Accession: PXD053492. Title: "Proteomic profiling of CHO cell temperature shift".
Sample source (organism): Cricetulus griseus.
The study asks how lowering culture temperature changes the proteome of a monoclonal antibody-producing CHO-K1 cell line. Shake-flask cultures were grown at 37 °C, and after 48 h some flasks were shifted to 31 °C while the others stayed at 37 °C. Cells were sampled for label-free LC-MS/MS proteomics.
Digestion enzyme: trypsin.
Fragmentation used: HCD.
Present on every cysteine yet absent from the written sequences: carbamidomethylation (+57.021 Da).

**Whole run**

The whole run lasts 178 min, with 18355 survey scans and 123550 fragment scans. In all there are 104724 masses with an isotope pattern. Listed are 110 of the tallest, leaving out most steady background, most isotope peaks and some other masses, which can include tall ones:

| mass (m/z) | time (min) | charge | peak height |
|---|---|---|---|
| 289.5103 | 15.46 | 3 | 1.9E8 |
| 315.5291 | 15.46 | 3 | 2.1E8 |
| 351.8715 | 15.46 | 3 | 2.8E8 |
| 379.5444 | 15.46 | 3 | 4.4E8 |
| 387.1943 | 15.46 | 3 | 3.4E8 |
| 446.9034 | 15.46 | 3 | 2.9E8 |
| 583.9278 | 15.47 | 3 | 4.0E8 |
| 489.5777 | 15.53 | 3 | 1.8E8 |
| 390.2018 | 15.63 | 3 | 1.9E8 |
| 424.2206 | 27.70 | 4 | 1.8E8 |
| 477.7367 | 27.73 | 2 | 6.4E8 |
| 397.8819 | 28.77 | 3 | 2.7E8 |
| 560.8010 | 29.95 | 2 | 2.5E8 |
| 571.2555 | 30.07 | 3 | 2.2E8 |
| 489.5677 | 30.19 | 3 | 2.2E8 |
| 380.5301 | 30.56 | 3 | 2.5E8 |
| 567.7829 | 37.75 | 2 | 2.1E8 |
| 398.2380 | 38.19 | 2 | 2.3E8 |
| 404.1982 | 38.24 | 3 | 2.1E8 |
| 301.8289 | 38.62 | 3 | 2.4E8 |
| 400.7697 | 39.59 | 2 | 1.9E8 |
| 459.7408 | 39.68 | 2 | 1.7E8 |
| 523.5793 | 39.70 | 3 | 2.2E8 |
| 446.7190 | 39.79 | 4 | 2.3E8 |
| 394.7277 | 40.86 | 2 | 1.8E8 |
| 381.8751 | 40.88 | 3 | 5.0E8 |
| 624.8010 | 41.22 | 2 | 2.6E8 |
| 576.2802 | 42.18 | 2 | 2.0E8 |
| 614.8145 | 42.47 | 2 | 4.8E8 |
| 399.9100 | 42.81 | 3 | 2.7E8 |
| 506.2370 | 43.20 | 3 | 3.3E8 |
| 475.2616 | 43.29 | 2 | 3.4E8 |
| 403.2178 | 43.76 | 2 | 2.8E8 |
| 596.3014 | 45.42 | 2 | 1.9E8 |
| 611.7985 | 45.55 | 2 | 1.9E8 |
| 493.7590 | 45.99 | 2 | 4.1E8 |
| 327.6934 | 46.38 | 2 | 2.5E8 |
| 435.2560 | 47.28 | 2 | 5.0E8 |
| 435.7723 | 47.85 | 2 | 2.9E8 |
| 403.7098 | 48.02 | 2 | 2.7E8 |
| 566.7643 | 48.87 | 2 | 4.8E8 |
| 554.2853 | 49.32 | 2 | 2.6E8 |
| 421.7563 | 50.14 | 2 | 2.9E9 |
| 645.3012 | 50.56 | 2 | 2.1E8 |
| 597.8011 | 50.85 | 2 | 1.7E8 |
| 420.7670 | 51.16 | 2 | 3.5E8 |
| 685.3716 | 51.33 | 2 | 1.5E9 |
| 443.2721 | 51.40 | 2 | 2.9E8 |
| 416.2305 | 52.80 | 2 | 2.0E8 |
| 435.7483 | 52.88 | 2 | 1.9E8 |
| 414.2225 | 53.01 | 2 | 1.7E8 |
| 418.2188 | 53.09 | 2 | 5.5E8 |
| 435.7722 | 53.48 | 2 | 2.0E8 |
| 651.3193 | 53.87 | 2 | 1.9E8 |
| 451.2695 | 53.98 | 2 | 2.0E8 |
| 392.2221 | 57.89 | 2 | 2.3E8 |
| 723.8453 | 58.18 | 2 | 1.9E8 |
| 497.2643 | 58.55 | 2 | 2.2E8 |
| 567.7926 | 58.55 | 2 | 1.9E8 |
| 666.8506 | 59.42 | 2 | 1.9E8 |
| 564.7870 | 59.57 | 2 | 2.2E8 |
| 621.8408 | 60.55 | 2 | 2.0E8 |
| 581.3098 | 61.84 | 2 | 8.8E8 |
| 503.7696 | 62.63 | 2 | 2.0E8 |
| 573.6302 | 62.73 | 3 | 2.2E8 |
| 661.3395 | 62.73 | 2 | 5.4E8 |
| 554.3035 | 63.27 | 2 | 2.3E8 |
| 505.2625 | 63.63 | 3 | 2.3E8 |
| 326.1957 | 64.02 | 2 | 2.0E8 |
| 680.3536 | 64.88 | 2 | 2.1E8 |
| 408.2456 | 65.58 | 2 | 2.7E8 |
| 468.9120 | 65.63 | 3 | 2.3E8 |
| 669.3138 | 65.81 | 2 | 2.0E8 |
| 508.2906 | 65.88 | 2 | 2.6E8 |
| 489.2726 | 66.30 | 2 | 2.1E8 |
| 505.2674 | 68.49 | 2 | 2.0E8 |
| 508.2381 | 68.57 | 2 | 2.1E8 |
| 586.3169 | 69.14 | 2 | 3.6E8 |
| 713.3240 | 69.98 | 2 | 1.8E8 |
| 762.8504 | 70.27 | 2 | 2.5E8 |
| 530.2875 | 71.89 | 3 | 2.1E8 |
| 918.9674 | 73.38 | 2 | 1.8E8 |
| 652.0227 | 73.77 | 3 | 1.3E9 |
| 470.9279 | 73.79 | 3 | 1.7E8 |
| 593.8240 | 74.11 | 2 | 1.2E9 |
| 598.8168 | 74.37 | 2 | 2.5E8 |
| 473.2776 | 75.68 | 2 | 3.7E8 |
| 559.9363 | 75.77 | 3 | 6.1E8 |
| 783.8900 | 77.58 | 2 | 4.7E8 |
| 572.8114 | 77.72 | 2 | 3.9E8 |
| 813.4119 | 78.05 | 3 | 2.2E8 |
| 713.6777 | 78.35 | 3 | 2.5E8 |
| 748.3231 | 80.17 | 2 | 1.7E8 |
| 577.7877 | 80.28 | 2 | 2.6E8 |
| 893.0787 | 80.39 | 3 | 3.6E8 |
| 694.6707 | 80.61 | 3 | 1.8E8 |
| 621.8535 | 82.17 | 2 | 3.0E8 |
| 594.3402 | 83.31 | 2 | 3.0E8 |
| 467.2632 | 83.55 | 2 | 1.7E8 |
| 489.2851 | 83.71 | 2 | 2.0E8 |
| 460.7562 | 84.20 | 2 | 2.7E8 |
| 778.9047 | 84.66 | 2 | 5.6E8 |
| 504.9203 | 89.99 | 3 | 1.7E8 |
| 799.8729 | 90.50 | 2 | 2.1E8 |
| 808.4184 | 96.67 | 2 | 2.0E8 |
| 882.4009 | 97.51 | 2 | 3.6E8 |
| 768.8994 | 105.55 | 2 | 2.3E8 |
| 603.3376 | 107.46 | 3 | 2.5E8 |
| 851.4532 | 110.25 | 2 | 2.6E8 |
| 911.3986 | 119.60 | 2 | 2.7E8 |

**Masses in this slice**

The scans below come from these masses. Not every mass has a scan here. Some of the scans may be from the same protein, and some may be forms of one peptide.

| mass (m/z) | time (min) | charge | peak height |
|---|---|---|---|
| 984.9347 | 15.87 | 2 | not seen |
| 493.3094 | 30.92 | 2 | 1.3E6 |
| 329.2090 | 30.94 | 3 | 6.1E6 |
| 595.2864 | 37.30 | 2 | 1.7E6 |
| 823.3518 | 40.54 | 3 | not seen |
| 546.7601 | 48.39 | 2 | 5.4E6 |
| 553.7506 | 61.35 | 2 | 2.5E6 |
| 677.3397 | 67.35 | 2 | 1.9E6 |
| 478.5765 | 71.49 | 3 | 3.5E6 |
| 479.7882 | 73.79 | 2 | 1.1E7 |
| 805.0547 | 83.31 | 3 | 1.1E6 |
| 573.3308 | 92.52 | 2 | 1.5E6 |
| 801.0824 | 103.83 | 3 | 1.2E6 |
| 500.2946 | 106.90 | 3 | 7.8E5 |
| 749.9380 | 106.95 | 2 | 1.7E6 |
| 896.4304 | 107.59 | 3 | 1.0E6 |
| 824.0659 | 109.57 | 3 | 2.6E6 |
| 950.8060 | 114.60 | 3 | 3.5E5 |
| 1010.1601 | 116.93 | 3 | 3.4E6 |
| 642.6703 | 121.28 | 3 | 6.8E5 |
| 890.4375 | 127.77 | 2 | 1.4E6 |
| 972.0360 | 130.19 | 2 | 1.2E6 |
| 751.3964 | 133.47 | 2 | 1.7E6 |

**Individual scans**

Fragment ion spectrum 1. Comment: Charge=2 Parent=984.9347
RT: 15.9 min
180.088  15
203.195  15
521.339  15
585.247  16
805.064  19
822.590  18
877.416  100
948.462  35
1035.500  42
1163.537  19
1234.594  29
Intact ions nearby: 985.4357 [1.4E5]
Sequence: SSQGSSSNAQSAPSETASASK (prob. 0.90)
Source protein: Protein kinase C-binding protein 1 isoform X1 (Zmynd8, A0A9J7GD89)
Annotation: y9+ at 877.416, y10+ at 948.462, y11+ at 1035.500, y12+ at 1163.537, y13+ at 1234.594

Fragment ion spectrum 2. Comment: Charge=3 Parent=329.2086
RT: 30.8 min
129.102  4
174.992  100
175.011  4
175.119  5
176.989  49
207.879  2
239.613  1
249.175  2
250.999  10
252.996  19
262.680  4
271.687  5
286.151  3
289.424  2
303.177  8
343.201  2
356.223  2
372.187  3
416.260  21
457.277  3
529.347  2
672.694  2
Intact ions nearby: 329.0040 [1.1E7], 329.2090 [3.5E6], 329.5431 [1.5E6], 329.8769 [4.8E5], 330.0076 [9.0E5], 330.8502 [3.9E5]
Sequence: IKNTILQR (prob. 0.99)
Source protein: Trifunctional purine biosynthetic protein adenosine-3 (Gart, G3GT56)
Annotation: y1+ at 175.119, y2-NH3+ at 286.151, y2+ at 303.177, y3+ at 416.260, b4+ at 457.277, y4+ at 529.347

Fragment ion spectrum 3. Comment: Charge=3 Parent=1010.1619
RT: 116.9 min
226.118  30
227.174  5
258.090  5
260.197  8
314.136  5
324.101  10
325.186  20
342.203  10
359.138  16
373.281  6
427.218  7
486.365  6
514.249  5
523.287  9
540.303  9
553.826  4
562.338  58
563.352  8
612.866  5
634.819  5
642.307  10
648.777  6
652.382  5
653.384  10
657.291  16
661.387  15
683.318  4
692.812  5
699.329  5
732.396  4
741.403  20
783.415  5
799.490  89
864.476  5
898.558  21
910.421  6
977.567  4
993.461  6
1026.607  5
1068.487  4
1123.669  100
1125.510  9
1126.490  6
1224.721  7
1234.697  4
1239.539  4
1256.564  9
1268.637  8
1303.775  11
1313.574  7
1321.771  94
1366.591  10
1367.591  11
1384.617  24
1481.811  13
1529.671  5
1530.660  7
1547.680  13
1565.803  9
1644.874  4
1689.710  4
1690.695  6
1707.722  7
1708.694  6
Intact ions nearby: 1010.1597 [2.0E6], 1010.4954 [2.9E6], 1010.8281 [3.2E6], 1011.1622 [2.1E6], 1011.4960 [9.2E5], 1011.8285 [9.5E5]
Sequence: LLDGDQGPNTGGMGAYCPTPQVPTDLLLK (prob. 0.99)
Source protein: Trifunctional purine biosynthetic protein adenosine-3 (Gart, G3GT56)
Annotation: PQ internal at 226.118, b2+ at 227.174, CP internal at 258.090, y2+ at 260.197, PTD internal at 314.136, YC internal at 324.101, PQV internal at 325.186, b3+ at 342.203, CPT internal at 359.138, y3+ at 373.281, PTDL internal at 427.218, y4+ at 486.365, b5+ at 514.249, PTPQV internal at 523.287, PTDLL internal at 540.303, y10-NH3++ at 553.826, y10++ at 562.338, y11++ at 612.866, b6+ at 642.307, y12-H2O++ at 652.382, PTDLLL internal at 653.384, y12++ at 661.387, b7+ at 699.329, y13-H2O++ at 732.396, y13++ at 741.403, y7+ at 799.490, y8+ at 898.558, b9+ at 910.421, b10-H2O+ at 993.461, y9+ at 1026.607, b11+ at 1068.487, y10+ at 1123.669, b12+ at 1125.510, y11+ at 1224.721, b13-NH3+ at 1239.539, b13+ at 1256.564, b14+ at 1313.574, y12+ at 1321.771, b15-H2O+ at 1366.591, b15-NH3+ at 1367.591, b15+ at 1384.617, y13+ at 1481.811, b16-H2O+ at 1529.671, b16-NH3+ at 1530.660, b16+ at 1547.680, y14+ at 1644.874, b17-H2O+ at 1689.710, b17-NH3+ at 1690.695, b17+ at 1707.722

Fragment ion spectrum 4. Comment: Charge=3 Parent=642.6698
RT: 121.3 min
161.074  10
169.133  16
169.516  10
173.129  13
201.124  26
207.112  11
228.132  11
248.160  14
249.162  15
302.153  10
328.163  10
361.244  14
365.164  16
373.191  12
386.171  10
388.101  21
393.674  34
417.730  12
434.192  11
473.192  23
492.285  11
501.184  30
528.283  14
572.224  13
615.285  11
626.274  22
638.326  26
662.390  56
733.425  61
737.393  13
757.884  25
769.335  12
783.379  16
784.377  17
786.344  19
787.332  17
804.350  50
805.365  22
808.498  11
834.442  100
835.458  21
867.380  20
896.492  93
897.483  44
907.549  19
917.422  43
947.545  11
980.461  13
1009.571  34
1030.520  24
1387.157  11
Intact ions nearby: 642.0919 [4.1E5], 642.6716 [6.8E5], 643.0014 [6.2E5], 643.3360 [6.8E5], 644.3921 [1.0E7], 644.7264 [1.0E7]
Sequence: QEGAPYTGILYAGIMLTK (prob. 0.99)
Source protein: Trifunctional purine biosynthetic protein adenosine-3 (Gart, G3GT56)
Annotation: y2+ at 248.160, GIM internal at 302.153, y3+ at 361.244, AGIM internal at 373.191, b4+ at 386.171, y4+ at 492.285, y6+ at 662.390, y7+ at 733.425, b8-H2O+ at 786.344, b8-NH3+ at 787.332, b8+ at 804.350, y8+ at 896.492, b9+ at 917.422, y9+ at 1009.571, b10+ at 1030.520

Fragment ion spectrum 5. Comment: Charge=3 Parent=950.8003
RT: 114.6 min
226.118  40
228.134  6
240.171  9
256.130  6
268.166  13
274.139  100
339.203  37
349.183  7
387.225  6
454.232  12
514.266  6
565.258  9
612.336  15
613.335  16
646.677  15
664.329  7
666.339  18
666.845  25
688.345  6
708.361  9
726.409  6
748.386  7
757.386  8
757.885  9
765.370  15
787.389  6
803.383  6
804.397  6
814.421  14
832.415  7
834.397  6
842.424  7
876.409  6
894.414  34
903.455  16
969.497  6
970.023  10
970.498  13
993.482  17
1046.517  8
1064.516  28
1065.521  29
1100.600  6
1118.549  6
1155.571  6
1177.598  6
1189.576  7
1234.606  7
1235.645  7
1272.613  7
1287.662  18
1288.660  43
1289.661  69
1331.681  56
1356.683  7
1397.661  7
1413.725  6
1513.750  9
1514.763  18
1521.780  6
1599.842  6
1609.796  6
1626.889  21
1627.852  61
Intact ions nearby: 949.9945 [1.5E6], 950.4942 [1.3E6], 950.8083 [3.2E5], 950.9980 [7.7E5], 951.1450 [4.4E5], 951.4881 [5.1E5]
Sequence: VSGELFAQAPVEQYPGIAVETVTDSSR (prob. 0.90)
Source protein: Adaptin ear-binding coat-associated protein 1 (Necap1, A0A8C2MB26)
Annotation: b3-H2O+ at 226.118, APV internal at 268.166, PGIA internal at 339.203, y3+ at 349.183, PVEQ internal at 454.232, y5+ at 565.258, y6+ at 664.329, y13++ at 666.339, y13++ 13C at 666.845, y7+ at 765.370, y15-NH3++ at 803.383, b8-H2O+ at 814.421, b8+ at 832.415, y16++ at 876.409, y8+ at 894.414, b9+ at 903.455, y9+ at 993.482, y10-H2O+ at 1046.517, y10+ at 1064.516, y20-NH3++ at 1065.521, y11+ at 1177.598, y12+ at 1234.606, y13+ at 1331.681, b13+ at 1356.683

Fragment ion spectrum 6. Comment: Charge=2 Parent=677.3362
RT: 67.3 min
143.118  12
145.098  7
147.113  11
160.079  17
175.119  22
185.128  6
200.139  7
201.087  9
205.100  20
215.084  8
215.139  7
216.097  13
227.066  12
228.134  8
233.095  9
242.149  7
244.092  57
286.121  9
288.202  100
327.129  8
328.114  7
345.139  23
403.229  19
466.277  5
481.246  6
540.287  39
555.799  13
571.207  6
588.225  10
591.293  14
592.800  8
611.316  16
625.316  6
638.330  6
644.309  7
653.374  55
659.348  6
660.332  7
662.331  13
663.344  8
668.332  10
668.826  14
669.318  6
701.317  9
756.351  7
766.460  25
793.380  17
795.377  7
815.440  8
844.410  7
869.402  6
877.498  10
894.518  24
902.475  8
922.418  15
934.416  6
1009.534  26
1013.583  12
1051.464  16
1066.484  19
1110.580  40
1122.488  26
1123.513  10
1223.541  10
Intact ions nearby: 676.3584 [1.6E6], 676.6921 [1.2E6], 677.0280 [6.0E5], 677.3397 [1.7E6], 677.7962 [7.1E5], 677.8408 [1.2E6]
Sequence: DQTDQILHDIR (prob. 0.99)
Source protein: Trifunctional purine biosynthetic protein adenosine-3 (Gart, G3GT56)
Annotation: y1+ at 175.119, a2+ at 216.097, b2-NH3+ at 227.066, QI internal at 242.149, b2+ at 244.092, y2+ at 288.202, b3-H2O+ at 327.129, b3-NH3+ at 328.114, b3+ at 345.139, y3+ at 403.229, y4+ at 540.287, y9++ at 555.799, b5-NH3+ at 571.207, b5+ at 588.225, y10-NH3++ at 611.316, y5+ at 653.374, precursor-H2O++ at 668.332, precursor-NH3++ at 668.826, b6+ at 701.317, y6+ at 766.460, y7-NH3+ at 877.498, y7+ at 894.518, b8-NH3+ at 934.416, y8+ at 1009.534, b9+ at 1066.484, y9+ at 1110.580

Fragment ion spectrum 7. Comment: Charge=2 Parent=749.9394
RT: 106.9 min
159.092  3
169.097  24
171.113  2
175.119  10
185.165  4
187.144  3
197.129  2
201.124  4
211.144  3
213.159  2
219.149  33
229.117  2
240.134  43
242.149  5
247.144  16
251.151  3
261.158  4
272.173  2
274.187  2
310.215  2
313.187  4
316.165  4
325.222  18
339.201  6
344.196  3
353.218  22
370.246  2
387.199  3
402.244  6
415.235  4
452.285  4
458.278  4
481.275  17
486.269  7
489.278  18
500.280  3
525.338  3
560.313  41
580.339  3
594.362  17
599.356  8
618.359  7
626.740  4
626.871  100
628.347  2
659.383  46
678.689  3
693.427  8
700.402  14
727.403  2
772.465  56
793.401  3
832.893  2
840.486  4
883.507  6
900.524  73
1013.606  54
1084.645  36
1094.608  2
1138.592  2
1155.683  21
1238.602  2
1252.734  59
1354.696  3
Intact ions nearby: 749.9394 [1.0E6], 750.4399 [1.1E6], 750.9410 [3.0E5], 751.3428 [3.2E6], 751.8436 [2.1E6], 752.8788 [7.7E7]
Sequence: VFPAALQLVASGAVR (prob. 0.99)
Source protein: Trifunctional purine biosynthetic protein adenosine-3 (Gart, G3GT56)
Annotation: PA internal at 169.097, VA internal at 171.113, y1+ at 175.119, LV-CO internal at 185.165, LV internal at 213.159, a2+ at 219.149, PAA internal at 240.134, LQ internal at 242.149, b2+ at 247.144, y2+ at 274.187, ALQ internal at 313.187, FPA internal at 316.165, b3+ at 344.196, PAAL internal at 353.218, FPAA internal at 387.199, y4+ at 402.244, b4+ at 415.235, a5+ at 458.278, PAALQ internal at 481.275, b5+ at 486.269, y5+ at 489.278, y6+ at 560.313, PAALQL internal at 594.362, b6+ at 599.356, y13-NH3++ at 618.359, y13++ at 626.871, y7+ at 659.383, y14++ at 700.402, y8+ at 772.465, y9+ at 900.524, y10+ at 1013.606, y11+ at 1084.645, y12+ at 1155.683, y13+ at 1252.734

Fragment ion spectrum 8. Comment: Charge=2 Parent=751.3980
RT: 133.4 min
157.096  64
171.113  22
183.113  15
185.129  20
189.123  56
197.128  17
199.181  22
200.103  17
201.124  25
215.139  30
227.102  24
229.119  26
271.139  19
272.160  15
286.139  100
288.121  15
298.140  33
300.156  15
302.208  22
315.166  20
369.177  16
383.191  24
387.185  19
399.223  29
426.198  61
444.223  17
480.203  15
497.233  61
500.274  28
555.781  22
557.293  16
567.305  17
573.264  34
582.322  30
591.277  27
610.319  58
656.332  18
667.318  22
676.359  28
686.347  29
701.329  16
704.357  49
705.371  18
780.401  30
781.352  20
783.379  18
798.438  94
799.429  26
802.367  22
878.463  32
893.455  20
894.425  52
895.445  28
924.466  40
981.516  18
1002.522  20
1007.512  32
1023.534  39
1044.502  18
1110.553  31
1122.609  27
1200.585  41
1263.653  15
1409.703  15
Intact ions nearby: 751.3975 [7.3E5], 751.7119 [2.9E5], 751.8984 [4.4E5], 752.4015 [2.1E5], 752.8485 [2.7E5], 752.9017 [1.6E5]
Sequence: GVEITGFPEAQALGL (prob. 0.99)
Source protein: Trifunctional purine biosynthetic protein adenosine-3 (Gart, G3GT56)
Annotation: b2+ at 157.096, y2-H2O+ at 171.113, y2+ at 189.123, AQA internal at 271.139, ITG internal at 272.160, b3+ at 286.139, PEA internal at 298.140, y3+ at 302.208, b4+ at 399.223, PEAQ internal at 426.198, PEAQA internal at 497.233, b5+ at 500.274, b6+ at 557.293, PEAQAL internal at 610.319, b7-H2O+ at 686.347, b7+ at 704.357, y8+ at 798.438, y10+ at 1002.522, b12+ at 1200.585

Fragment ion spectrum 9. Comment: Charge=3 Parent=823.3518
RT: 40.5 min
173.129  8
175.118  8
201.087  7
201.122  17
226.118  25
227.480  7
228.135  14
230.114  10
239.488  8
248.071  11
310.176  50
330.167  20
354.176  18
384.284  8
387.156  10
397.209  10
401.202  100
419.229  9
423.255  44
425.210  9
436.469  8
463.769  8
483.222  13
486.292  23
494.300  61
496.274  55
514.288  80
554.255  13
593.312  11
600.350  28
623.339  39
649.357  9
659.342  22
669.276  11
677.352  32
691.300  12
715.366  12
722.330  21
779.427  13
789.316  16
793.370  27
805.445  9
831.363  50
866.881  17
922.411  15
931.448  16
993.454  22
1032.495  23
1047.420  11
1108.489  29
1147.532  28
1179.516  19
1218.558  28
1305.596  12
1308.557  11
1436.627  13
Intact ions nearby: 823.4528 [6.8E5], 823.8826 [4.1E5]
Sequence: SCTQSATAPQQEADAEASTDTGNK (prob. 0.99)
Source protein: Protein kinase C-binding protein 1 isoform X1 (Zmynd8, A0A9J7GD89)
Annotation: b2+ at 248.071, PQQ internal at 354.176, y4+ at 419.229, PQQE internal at 483.222, PQQEA internal at 554.255, y7+ at 722.330, b8-H2O+ at 789.316, y8+ at 793.370, y16++ at 831.363, y17++ at 866.881, y9+ at 922.411, y10+ at 993.454, y11+ at 1108.489, y12+ at 1179.516, y13+ at 1308.557, y14+ at 1436.627
Probably mixed in: INNSADTSEDPSLQR [z=2] - y1+ at 175.118, b2+ at 228.135, y5+ at 600.350, y8+ at 931.448, y9+ at 1032.495, b10+ at 1047.420, y10+ at 1147.532, y11+ at 1218.558, y12+ at 1305.596

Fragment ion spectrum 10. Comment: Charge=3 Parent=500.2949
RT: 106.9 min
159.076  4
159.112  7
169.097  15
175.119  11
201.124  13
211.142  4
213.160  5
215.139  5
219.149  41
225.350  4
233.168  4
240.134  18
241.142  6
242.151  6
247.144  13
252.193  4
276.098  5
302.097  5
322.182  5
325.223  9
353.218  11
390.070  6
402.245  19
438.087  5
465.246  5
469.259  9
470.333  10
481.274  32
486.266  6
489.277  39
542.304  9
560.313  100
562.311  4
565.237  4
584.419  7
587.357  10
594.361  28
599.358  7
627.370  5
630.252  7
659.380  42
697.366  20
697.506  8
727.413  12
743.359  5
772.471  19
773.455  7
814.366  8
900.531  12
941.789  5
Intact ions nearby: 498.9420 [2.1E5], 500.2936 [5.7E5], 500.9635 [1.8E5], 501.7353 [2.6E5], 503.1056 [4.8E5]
The same neutral mass as scan 7, in a different charge state and at about the same time. Recurring here: scan 7's b6+, y1+, y4+, y5+, y6+, y7+, y8+ and y9+.
Sequence: VFPAALQLVASGAVR (prob. 0.99)
Source protein: Trifunctional purine biosynthetic protein adenosine-3 (Gart, G3GT56)
Annotation: AS internal at 159.076, PA internal at 169.097, y1+ at 175.119, LV internal at 213.160, a2+ at 219.149, PAA internal at 240.134, LQ internal at 242.151, b2+ at 247.144, PAAL internal at 353.218, y4+ at 402.245, PAALQ internal at 481.274, b5+ at 486.266, y5+ at 489.277, y6-H2O+ at 542.304, y6+ at 560.313, PAALQL internal at 594.361, b6+ at 599.358, y7+ at 659.380, b7+ at 727.413, y8+ at 772.471, y9+ at 900.531

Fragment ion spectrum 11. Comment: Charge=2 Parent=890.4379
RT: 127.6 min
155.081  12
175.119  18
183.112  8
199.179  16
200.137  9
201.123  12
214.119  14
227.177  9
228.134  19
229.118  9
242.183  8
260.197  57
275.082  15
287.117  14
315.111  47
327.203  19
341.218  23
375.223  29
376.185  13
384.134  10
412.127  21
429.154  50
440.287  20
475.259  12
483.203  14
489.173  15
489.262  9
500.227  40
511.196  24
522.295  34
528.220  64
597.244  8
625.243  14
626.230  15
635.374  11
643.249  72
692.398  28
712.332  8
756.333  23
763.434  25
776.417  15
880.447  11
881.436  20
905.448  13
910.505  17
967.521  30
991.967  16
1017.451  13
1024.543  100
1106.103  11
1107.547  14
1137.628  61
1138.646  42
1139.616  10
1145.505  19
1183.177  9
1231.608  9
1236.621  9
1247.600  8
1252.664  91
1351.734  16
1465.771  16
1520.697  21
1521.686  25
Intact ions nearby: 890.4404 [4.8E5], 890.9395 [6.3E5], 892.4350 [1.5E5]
Sequence: PGCNVDLGGFAGLFDLK (prob. 0.99)
Source protein: Trifunctional purine biosynthetic protein adenosine-3 (Gart, G3GT56)
Annotation: b2+ at 155.081, DL-CO internal at 201.123, NV internal at 214.119, LGG internal at 228.134, DL internal at 229.118, y2+ at 260.197, CN internal at 275.082, a3+ at 287.117, b3+ at 315.111, y3+ at 375.223, LFD internal at 376.185, b4-NH3+ at 412.127, b4+ at 429.154, y9-H2O++ at 475.259, CNVD internal at 489.173, a5+ at 500.227, b5-NH3+ at 511.196, y4+ at 522.295, b5+ at 528.220, b6-H2O+ at 625.243, b6-NH3+ at 626.230, y5+ at 635.374, b6+ at 643.249, y6+ at 692.398, b7+ at 756.333, y7+ at 763.434, precursor-H2O++ at 881.436, y8+ at 910.505, y9+ at 967.521, b10+ at 1017.451, y10+ at 1024.543, y11+ at 1137.628, b12+ at 1145.505, y12+ at 1252.664, y13+ at 1351.734, y14+ at 1465.771, b15+ at 1520.697

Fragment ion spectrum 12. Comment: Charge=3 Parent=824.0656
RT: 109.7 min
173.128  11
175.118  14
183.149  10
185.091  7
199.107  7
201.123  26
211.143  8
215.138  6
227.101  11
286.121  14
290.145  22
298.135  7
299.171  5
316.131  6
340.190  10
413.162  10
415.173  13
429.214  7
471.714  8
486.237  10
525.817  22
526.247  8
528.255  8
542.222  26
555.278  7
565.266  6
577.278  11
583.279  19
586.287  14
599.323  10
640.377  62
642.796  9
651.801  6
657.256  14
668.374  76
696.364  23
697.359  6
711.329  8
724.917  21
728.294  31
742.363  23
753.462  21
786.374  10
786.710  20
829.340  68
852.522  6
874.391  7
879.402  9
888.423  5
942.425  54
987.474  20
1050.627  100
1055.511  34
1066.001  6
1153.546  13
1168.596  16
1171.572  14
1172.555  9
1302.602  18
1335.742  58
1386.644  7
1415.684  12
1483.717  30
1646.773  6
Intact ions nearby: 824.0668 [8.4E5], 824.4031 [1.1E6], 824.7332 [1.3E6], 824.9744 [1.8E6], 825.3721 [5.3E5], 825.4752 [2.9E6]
Sequence: LPEADGIQYPSMLLLTADHDDR (prob. 0.98)
Source protein: Prolyl endopeptidase (Prep, A0A9J7FDP9)
Annotation: y1+ at 175.118, a2+ at 183.149, PS internal at 185.091, PE-CO internal at 199.107, b2+ at 211.143, LT internal at 215.138, PE internal at 227.101, y2+ at 290.145, GIQ internal at 299.171, PSM internal at 316.131, b3+ at 340.190, y7++ at 415.173, PSML internal at 429.214, y8++ at 471.714, b5+ at 526.247, y9++ at 528.255, y4+ at 542.222, a6+ at 555.278, b6-H2O+ at 565.266, b6+ at 583.279, y5+ at 657.256, b7+ at 696.364, y6+ at 728.294, y13++ at 742.363, y21+++ at 786.374, y21+++ 13C at 786.710, y7+ at 829.340, y15-NH3++ at 879.402, y8+ at 942.425, b9+ at 987.474, y9+ at 1055.511, y19++ at 1066.001, b11-H2O+ at 1153.546, y10+ at 1168.596, b11+ at 1171.572, b12+ at 1302.602, y12+ at 1386.644, b13+ at 1415.684, y13+ at 1483.717, y14+ at 1646.773
Probably mixed in: TVIPGMPTVIPPGLTR [z=2] - b2+ at 201.123, b6+ at 599.323, y6+ at 640.377, y7+ at 753.462, y8+ at 852.522, y10+ at 1050.627, y13+ at 1335.742

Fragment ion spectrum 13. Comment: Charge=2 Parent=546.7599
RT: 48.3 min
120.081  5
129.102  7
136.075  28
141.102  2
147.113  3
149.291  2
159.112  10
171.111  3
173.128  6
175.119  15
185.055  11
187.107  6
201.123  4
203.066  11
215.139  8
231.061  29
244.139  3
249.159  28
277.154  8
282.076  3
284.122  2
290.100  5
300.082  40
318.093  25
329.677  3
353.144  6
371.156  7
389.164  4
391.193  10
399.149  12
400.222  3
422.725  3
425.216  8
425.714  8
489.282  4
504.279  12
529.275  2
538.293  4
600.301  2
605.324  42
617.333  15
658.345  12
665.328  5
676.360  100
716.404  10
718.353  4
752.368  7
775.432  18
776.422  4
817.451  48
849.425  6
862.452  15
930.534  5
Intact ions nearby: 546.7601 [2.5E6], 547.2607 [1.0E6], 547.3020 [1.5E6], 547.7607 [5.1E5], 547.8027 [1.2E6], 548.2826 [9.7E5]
Sequence: DDSVATLSER (prob. 0.99)
Source protein: Trifunctional purine biosynthetic protein adenosine-3 (Gart, G3GT56)
Annotation: SV-CO internal at 159.112, VA internal at 171.111, LS-CO internal at 173.128, y1+ at 175.119, SV internal at 187.107, LS internal at 201.123, a2+ at 203.066, TL internal at 215.139, b2+ at 231.061, a3+ at 290.100, b3-H2O+ at 300.082, b3+ at 318.093, y6-H2O++ at 329.677, y3+ at 391.193, b4-H2O+ at 399.149, y8-H2O++ at 422.725, y4+ at 504.279, y5+ at 605.324, y6-H2O+ at 658.345, y6+ at 676.360, y7+ at 775.432
Probably mixed in: YLTVQNTVR [z=2] - b2+ at 277.154, y5+ at 617.333, y6+ at 716.404, y7+ at 817.451, y8+ at 930.534

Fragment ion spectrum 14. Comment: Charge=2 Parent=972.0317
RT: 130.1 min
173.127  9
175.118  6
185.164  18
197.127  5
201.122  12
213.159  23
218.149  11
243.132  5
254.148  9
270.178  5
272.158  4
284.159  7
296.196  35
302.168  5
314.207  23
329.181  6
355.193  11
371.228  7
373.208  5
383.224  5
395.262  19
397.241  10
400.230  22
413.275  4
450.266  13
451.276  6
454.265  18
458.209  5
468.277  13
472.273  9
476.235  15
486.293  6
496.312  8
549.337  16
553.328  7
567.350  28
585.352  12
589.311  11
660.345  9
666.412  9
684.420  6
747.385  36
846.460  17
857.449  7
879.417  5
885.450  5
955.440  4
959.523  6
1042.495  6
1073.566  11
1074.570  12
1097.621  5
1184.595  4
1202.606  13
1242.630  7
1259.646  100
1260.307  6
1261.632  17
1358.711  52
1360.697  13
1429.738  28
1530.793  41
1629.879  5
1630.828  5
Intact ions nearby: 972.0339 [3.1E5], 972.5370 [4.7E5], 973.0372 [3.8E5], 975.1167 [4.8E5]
Sequence: VLTVTAVGENLVSALEEAK (prob. 0.99)
Source protein: Trifunctional purine biosynthetic protein adenosine-3 (Gart, G3GT56)
Annotation: a2+ at 185.164, y2-NH3+ at 201.122, b2+ at 213.159, y2+ at 218.149, LE internal at 243.132, VTA-H2O internal at 254.148, VTA internal at 272.158, TVT-H2O internal at 284.159, b3-H2O+ at 296.196, TVT internal at 302.168, b3+ at 314.207, y3-H2O+ at 329.181, VTAV internal at 371.228, TVTA internal at 373.208, b4-H2O+ at 395.262, b4+ at 413.275, y4+ at 476.235, b5-H2O+ at 496.312, b6-H2O+ at 567.350, b6+ at 585.352, y5+ at 589.311, y6+ at 660.345, b7-H2O+ at 666.412, b7+ at 684.420, y7+ at 747.385, y8+ at 846.460, y17-NH3++ at 857.449, y9+ at 959.523, y10+ at 1073.566, y10+ 13C at 1074.570, b11+ at 1097.621, y11-H2O+ at 1184.595, y11+ at 1202.606, y12-NH3+ at 1242.630, y12+ at 1259.646, y13+ at 1358.711, y14+ at 1429.738, y15+ at 1530.793, y16+ at 1629.879

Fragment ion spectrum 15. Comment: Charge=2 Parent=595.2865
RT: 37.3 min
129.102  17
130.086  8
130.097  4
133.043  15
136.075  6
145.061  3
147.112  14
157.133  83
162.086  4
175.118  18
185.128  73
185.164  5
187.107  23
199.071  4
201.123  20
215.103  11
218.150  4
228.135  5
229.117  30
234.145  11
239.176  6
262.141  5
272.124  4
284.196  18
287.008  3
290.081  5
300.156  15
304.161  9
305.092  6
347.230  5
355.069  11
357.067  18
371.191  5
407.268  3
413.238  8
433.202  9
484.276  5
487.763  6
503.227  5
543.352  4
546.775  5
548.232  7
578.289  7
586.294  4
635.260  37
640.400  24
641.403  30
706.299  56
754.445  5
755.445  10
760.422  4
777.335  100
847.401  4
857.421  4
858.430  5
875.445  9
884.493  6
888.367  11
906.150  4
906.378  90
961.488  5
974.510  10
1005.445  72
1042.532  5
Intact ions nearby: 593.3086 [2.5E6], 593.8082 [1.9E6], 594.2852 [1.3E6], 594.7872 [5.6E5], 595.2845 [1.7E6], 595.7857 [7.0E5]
Sequence: AIVEAASDEER (prob. 0.99)
Source protein: Histone PARylation factor 1 (A0A8C2QKW0)
Annotation: a2+ at 157.133, y1+ at 175.118, b2+ at 185.128, VE-CO internal at 201.123, VE internal at 229.117, EAA internal at 272.124, b3+ at 284.196, VEA internal at 300.156, y2+ at 304.161, VEAA internal at 371.191, b4+ at 413.238, y3+ at 433.202, b5+ at 484.276, y9++ at 503.227, y4+ at 548.232, y5+ at 635.260, y6+ at 706.299, y7+ at 777.335, y8-H2O+ at 888.367, y8+ at 906.378, y9+ at 1005.445

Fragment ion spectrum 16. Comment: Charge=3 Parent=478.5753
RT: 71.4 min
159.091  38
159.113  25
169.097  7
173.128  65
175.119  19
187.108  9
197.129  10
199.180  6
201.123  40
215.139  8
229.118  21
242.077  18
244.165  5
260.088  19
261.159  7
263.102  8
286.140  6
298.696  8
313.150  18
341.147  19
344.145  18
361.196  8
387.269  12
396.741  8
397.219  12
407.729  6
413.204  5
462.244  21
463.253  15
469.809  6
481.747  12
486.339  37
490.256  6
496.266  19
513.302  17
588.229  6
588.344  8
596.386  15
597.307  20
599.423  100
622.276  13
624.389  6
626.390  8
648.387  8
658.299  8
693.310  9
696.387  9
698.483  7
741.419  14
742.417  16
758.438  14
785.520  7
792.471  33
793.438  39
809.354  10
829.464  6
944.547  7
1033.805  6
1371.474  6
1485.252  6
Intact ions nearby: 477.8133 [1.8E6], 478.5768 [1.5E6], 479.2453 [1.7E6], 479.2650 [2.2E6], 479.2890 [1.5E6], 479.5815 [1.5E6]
Sequence: KLGVDLDACTWR (prob. 0.99)
Source protein: Trifunctional purine biosynthetic protein adenosine-3 (Gart, G3GT56)
Annotation: imm(W) at 159.091, y1+ at 175.119, y2+ at 361.196, y3+ at 462.244, b5+ at 513.302, y4+ at 622.276, b6+ at 626.390, y5+ at 693.310, b7+ at 741.419
Probably mixed in: GDSVIVVLR [z=2] - b3+ at 260.088, y3+ at 387.269, y4+ at 486.339, y5+ at 599.423, y7+ at 785.520

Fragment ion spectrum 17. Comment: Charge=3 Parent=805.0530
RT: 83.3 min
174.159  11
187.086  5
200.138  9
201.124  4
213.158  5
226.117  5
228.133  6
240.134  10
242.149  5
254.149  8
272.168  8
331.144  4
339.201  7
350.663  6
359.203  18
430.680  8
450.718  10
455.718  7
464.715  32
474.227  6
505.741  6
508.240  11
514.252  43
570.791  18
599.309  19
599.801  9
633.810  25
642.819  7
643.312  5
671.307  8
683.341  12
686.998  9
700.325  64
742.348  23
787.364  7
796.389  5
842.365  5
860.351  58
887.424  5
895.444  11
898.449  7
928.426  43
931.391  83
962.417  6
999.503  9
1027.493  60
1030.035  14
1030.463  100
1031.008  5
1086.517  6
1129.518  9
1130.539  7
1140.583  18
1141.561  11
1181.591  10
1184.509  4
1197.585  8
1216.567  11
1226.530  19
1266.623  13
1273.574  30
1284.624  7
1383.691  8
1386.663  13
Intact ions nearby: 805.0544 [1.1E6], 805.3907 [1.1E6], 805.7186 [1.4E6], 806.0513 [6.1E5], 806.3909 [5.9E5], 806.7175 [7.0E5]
Sequence: QRQEEAWVIGSVVACPEDSPR (prob. 0.99)
Source protein: Trifunctional purine biosynthetic protein adenosine-3 (Gart, G3GT56)
Annotation: VI internal at 213.158, y2+ at 272.168, VAC internal at 331.144, y6++ at 350.663, y3+ at 359.203, y7++ at 430.680, b7-H2O++ at 455.718, b7++ at 464.715, y4+ at 474.227, b8-NH3++ at 505.741, b8++ at 514.252, b9++ at 570.791, b10++ at 599.309, b11-H2O++ at 633.810, b11++ at 642.819, a5+ at 643.312, b5+ at 671.307, b12-H2O++ at 683.341, y6+ at 700.325, b6+ at 742.348, y7+ at 860.351, b7+ at 928.426, y8+ at 931.391, a8+ at 999.503, b8+ at 1027.493, y9+ at 1030.463, y10+ at 1129.518, b9+ at 1140.583, b10+ at 1197.585, y11+ at 1216.567, b11-H2O+ at 1266.623, y12+ at 1273.574, b11+ at 1284.624, b12+ at 1383.691, y13+ at 1386.663

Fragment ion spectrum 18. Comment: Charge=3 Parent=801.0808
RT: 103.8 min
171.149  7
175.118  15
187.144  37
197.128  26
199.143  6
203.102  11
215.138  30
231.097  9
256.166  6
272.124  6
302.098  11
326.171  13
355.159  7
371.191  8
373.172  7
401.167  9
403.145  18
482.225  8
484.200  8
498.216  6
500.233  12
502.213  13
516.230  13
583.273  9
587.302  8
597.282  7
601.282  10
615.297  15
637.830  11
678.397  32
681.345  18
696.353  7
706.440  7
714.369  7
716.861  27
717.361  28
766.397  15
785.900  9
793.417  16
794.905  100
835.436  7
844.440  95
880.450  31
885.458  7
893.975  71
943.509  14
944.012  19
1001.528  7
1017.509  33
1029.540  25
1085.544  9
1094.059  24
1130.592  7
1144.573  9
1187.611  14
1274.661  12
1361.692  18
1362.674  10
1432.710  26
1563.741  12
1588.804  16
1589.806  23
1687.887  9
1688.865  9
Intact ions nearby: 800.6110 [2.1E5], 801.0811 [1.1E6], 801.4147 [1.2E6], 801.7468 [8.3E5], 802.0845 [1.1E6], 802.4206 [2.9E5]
Sequence: ITEGDVVVGVASSGLHSN(deam)GFSLVR (prob. 0.98)
Source protein: Trifunctional purine biosynthetic protein adenosine-3 (Gart, G3GT56)
Annotation: VV-CO internal at 171.149, y1+ at 175.118, a2+ at 187.144, b2-H2O+ at 197.128, VV internal at 199.143, TE-CO internal at 203.102, b2+ at 215.138, TE internal at 231.097, VVG internal at 256.166, GDV internal at 272.124, EGD internal at 302.098, b3-H2O+ at 326.171, GDVV internal at 371.191, EGDV internal at 401.167, TEGD internal at 403.145, b5-H2O+ at 498.216, b5+ at 516.230, a6+ at 587.302, b6-H2O+ at 597.282, b6+ at 615.297, y12++ at 637.830, y6+ at 678.397, y13++ at 681.345, b7-H2O+ at 696.353, b7+ at 714.369, y14++ at 716.861, y14++ 13C at 717.361, y15++ at 766.397, y16-H2O++ at 785.900, y7+ at 793.417, y16++ at 794.905, y17-H2O++ at 835.436, y17++ at 844.440, y8+ at 880.450, y18-NH3++ at 885.458, y18++ at 893.975, y19++ at 943.509, y19++ 13C at 944.012, y9+ at 1017.509, y21++ at 1029.540, y22-NH3++ at 1085.544, y22++ at 1094.059, y10+ at 1130.592, y23++ at 1144.573, y11+ at 1187.611, y12+ at 1274.661, y13+ at 1361.692, y14+ at 1432.710, y16+ at 1588.804, y16+ 13C at 1589.806, y17+ at 1687.887

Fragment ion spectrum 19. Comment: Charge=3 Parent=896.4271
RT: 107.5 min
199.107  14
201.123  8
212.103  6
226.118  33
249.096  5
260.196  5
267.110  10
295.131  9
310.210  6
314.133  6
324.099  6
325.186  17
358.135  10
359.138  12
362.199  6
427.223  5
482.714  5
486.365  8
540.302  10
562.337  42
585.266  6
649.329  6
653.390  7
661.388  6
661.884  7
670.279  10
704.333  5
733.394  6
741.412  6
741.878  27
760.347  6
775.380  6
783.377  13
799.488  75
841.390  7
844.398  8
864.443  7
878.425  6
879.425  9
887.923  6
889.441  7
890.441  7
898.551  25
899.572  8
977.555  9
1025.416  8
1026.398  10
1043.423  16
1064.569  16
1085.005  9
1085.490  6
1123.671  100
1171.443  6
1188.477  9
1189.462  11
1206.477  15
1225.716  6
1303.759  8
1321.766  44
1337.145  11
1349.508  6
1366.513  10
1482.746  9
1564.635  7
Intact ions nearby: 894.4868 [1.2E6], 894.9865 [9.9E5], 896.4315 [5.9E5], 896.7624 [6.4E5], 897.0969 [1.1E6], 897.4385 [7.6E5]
Compared with scan 3, the neutral mass is about 341.20 Da lighter. Recurring here: that scan's y4+, y7+, y8+, y10+, y10++, y12+, y12++ and y13++. Moved by the same mass: scan 3's b7+ to 358.135 (b4+ here), b15+ to 1043.423 (b12+ here), b16+ to 1206.477 (b13+ here), b17+ to 1366.513 (b14+ here).
Sequence: GDQGPNTGGMGAYCPTPQVPTDLLLK (prob. 0.90)
Source protein: Trifunctional purine biosynthetic protein adenosine-3 (Gart, G3GT56)
Annotation: PT internal at 199.107, PN internal at 212.103, PQ internal at 226.118, y2+ at 260.196, PTD internal at 314.133, YC internal at 324.099, PQV internal at 325.186, b4+ at 358.135, CPT internal at 359.138, y4+ at 486.365, PTDLL internal at 540.302, y10++ at 562.337, PTDLLL internal at 653.390, y12++ at 661.388, y12++ 13C at 661.884, b7+ at 670.279, y13++ at 741.412, y7+ at 799.488, y8+ at 898.551, b12-H2O+ at 1025.416, b12-NH3+ at 1026.398, b12+ at 1043.423, y10+ at 1123.671, b13-H2O+ at 1188.477, b13-NH3+ at 1189.462, b13+ at 1206.477, y12-H2O+ at 1303.759, y12+ at 1321.766, b14+ at 1366.513, b16+ at 1564.635

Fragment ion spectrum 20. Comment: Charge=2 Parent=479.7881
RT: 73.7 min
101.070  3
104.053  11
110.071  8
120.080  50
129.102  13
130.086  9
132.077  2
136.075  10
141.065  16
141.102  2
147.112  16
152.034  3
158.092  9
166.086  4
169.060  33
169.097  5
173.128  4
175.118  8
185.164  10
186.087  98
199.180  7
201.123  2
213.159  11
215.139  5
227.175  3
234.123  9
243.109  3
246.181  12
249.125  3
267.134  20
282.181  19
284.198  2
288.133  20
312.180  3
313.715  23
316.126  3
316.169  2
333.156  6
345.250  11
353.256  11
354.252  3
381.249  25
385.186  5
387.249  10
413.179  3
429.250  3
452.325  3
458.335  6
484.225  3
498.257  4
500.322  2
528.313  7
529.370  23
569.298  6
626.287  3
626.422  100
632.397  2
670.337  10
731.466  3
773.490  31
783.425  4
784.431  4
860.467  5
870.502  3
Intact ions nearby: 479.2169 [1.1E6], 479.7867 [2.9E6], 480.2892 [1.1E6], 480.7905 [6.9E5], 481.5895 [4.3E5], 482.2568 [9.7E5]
Sequence: ANFPALVVK (prob. 0.99)
Source protein: Trifunctional purine biosynthetic protein adenosine-3 (Gart, G3GT56)
Annotation: imm(F) at 120.080, y1-H2O+ at 129.102, y1-NH3+ at 130.086, PA-CO internal at 141.102, y1+ at 147.112, a2+ at 158.092, b2-NH3+ at 169.060, PA internal at 169.097, LV-CO internal at 185.164, b2+ at 186.087, LV internal at 213.159, y2+ at 246.181, PAL internal at 282.181, ALV internal at 284.198, y6++ at 313.715, b3-NH3+ at 316.126, b3+ at 333.156, y3+ at 345.250, PALV internal at 381.249, y7++ at 387.249, b4-NH3+ at 413.179, FPAL internal at 429.250, y4+ at 458.335, y5+ at 529.370, y6+ at 626.422, y7+ at 773.490, y8-NH3+ at 870.502

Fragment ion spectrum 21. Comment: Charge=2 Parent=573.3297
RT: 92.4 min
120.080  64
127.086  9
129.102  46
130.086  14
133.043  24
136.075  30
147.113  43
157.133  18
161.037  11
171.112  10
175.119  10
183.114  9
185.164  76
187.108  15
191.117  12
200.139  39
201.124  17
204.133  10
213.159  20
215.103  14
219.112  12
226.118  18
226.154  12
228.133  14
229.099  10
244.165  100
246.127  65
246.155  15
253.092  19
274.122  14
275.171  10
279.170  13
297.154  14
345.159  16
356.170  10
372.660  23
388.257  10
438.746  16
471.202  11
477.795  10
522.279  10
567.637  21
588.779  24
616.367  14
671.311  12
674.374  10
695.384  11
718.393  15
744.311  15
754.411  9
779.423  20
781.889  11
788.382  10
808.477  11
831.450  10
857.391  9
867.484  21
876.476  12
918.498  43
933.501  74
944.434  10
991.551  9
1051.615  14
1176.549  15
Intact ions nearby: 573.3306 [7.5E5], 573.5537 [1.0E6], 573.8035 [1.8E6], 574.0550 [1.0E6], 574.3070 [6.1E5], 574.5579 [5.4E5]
Sequence: LVGPYDILAGK (prob. 0.99)
Source protein: Histone PARylation factor 1 (A0A8C2QKW0)
Annotation: y1-H2O+ at 129.102, y1-NH3+ at 130.086, imm(Y) at 136.075, y1+ at 147.113, a2+ at 185.164, y2-NH3+ at 187.108, y2+ at 204.133, b2+ at 213.159, y3+ at 275.171, y4+ at 388.257, y8++ at 438.746, y6+ at 616.367, y7+ at 779.423, y8+ at 876.476, y9+ at 933.501

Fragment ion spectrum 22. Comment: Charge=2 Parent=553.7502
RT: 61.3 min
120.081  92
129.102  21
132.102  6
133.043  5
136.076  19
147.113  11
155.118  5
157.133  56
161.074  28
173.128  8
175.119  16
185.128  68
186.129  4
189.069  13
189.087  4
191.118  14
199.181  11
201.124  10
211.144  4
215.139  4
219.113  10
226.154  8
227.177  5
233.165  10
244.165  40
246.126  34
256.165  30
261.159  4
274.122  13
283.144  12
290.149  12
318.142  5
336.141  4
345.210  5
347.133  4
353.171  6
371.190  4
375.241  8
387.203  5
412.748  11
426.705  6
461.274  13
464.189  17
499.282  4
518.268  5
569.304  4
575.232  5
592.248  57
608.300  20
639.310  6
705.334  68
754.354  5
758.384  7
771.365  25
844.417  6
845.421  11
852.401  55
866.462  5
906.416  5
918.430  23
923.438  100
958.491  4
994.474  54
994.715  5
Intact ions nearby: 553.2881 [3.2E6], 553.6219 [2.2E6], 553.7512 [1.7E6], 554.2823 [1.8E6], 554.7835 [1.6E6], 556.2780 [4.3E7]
Sequence: GMFYNSYPK (prob. 0.99)
Source protein: Prolyl endopeptidase (Prep, A0A9J7FDP9)
Annotation: imm(F) at 120.081, y1-H2O+ at 129.102, imm(Y) at 136.076, y1+ at 147.113, a2+ at 161.074, b2+ at 189.069, y2-H2O+ at 226.154, y2+ at 244.165, b3+ at 336.141, y5+ at 608.300, y6+ at 771.365, y7+ at 918.430
Probably mixed in: IAAFLQCER [z=2] - y1+ at 175.119, b2+ at 185.128, b3+ at 256.165, y3+ at 464.189, y4+ at 592.248, y5+ at 705.334, y6+ at 852.401, y7+ at 923.438, y8+ at 994.474

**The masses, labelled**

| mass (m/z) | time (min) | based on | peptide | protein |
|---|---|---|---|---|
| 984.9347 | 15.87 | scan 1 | SSQGSSSNAQSAPSETASASK | Zmynd8 |
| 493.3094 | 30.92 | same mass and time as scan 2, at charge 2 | IKNTILQR | Gart |
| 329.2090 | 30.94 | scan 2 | IKNTILQR | Gart |
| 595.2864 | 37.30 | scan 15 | AIVEAASDEER | Histone PARylation factor 1 (A0A8C2QKW0) |
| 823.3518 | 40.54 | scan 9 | SCTQSATAPQQEADAEASTDTGNK | Zmynd8 |
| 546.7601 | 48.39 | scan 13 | DDSVATLSER | Gart |
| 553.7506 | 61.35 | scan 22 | GMFYNSYPK | Prep |
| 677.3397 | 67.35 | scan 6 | DQTDQILHDIR | Gart |
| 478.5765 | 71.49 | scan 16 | KLGVDLDACTWR | Gart |
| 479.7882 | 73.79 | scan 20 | ANFPALVVK | Gart |
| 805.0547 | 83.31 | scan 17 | QRQEEAWVIGSVVACPEDSPR | Gart |
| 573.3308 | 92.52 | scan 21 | LVGPYDILAGK | Histone PARylation factor 1 (A0A8C2QKW0) |
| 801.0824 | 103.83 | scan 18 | ITEGDVVVGVASSGLHSN(deam)GFSLVR | Gart |
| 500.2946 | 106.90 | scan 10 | VFPAALQLVASGAVR | Gart |
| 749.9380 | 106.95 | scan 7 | VFPAALQLVASGAVR | Gart |
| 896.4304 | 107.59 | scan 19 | GDQGPNTGGMGAYCPTPQVPTDLLLK | Gart |
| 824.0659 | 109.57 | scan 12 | LPEADGIQYPSMLLLTADHDDR | Prep |
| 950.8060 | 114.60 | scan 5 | VSGELFAQAPVEQYPGIAVETVTDSSR | Necap1 |
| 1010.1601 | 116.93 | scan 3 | LLDGDQGPNTGGMGAYCPTPQVPTDLLLK | Gart |
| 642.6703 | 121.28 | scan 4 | QEGAPYTGILYAGIMLTK | Gart |
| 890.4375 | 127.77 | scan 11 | PGCNVDLGGFAGLFDLK | Gart |
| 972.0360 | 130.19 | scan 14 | VLTVTAVGENLVSALEEAK | Gart |
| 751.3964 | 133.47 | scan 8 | GVEITGFPEAQALGL | Gart |

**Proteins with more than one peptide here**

- Scans 1 and 9: 2 peptides of Protein kinase C-binding protein 1 isoform X1 (Zmynd8, A0A9J7GD89). These scans cover residues 1113-1157 of its 1269 residues.
- Scans 2, 3, 4, 6, 7, 8, 10, 11, 13, 14, 16, 17, 18, 19 and 20: 14 peptides of Trifunctional purine biosynthetic protein adenosine-3 (Gart, G3GT56). These scans cover residues 140-148, 221-257, 264-281, 351-365, 386-404, 464-480, 605-628, 697-708, 744-775, 966-975 and 983-997 of its 1010 residues.
- Scans 12 and 22: 2 peptides of Prolyl endopeptidase (Prep, A0A9J7FDP9). These scans cover residues 184-192 and 651-672 of its 739 residues.
- Scans 15 and 21: 2 peptides of Histone PARylation factor 1 (A0A8C2QKW0). These scans cover residues 80-90 and 254-264 of its 346 residues.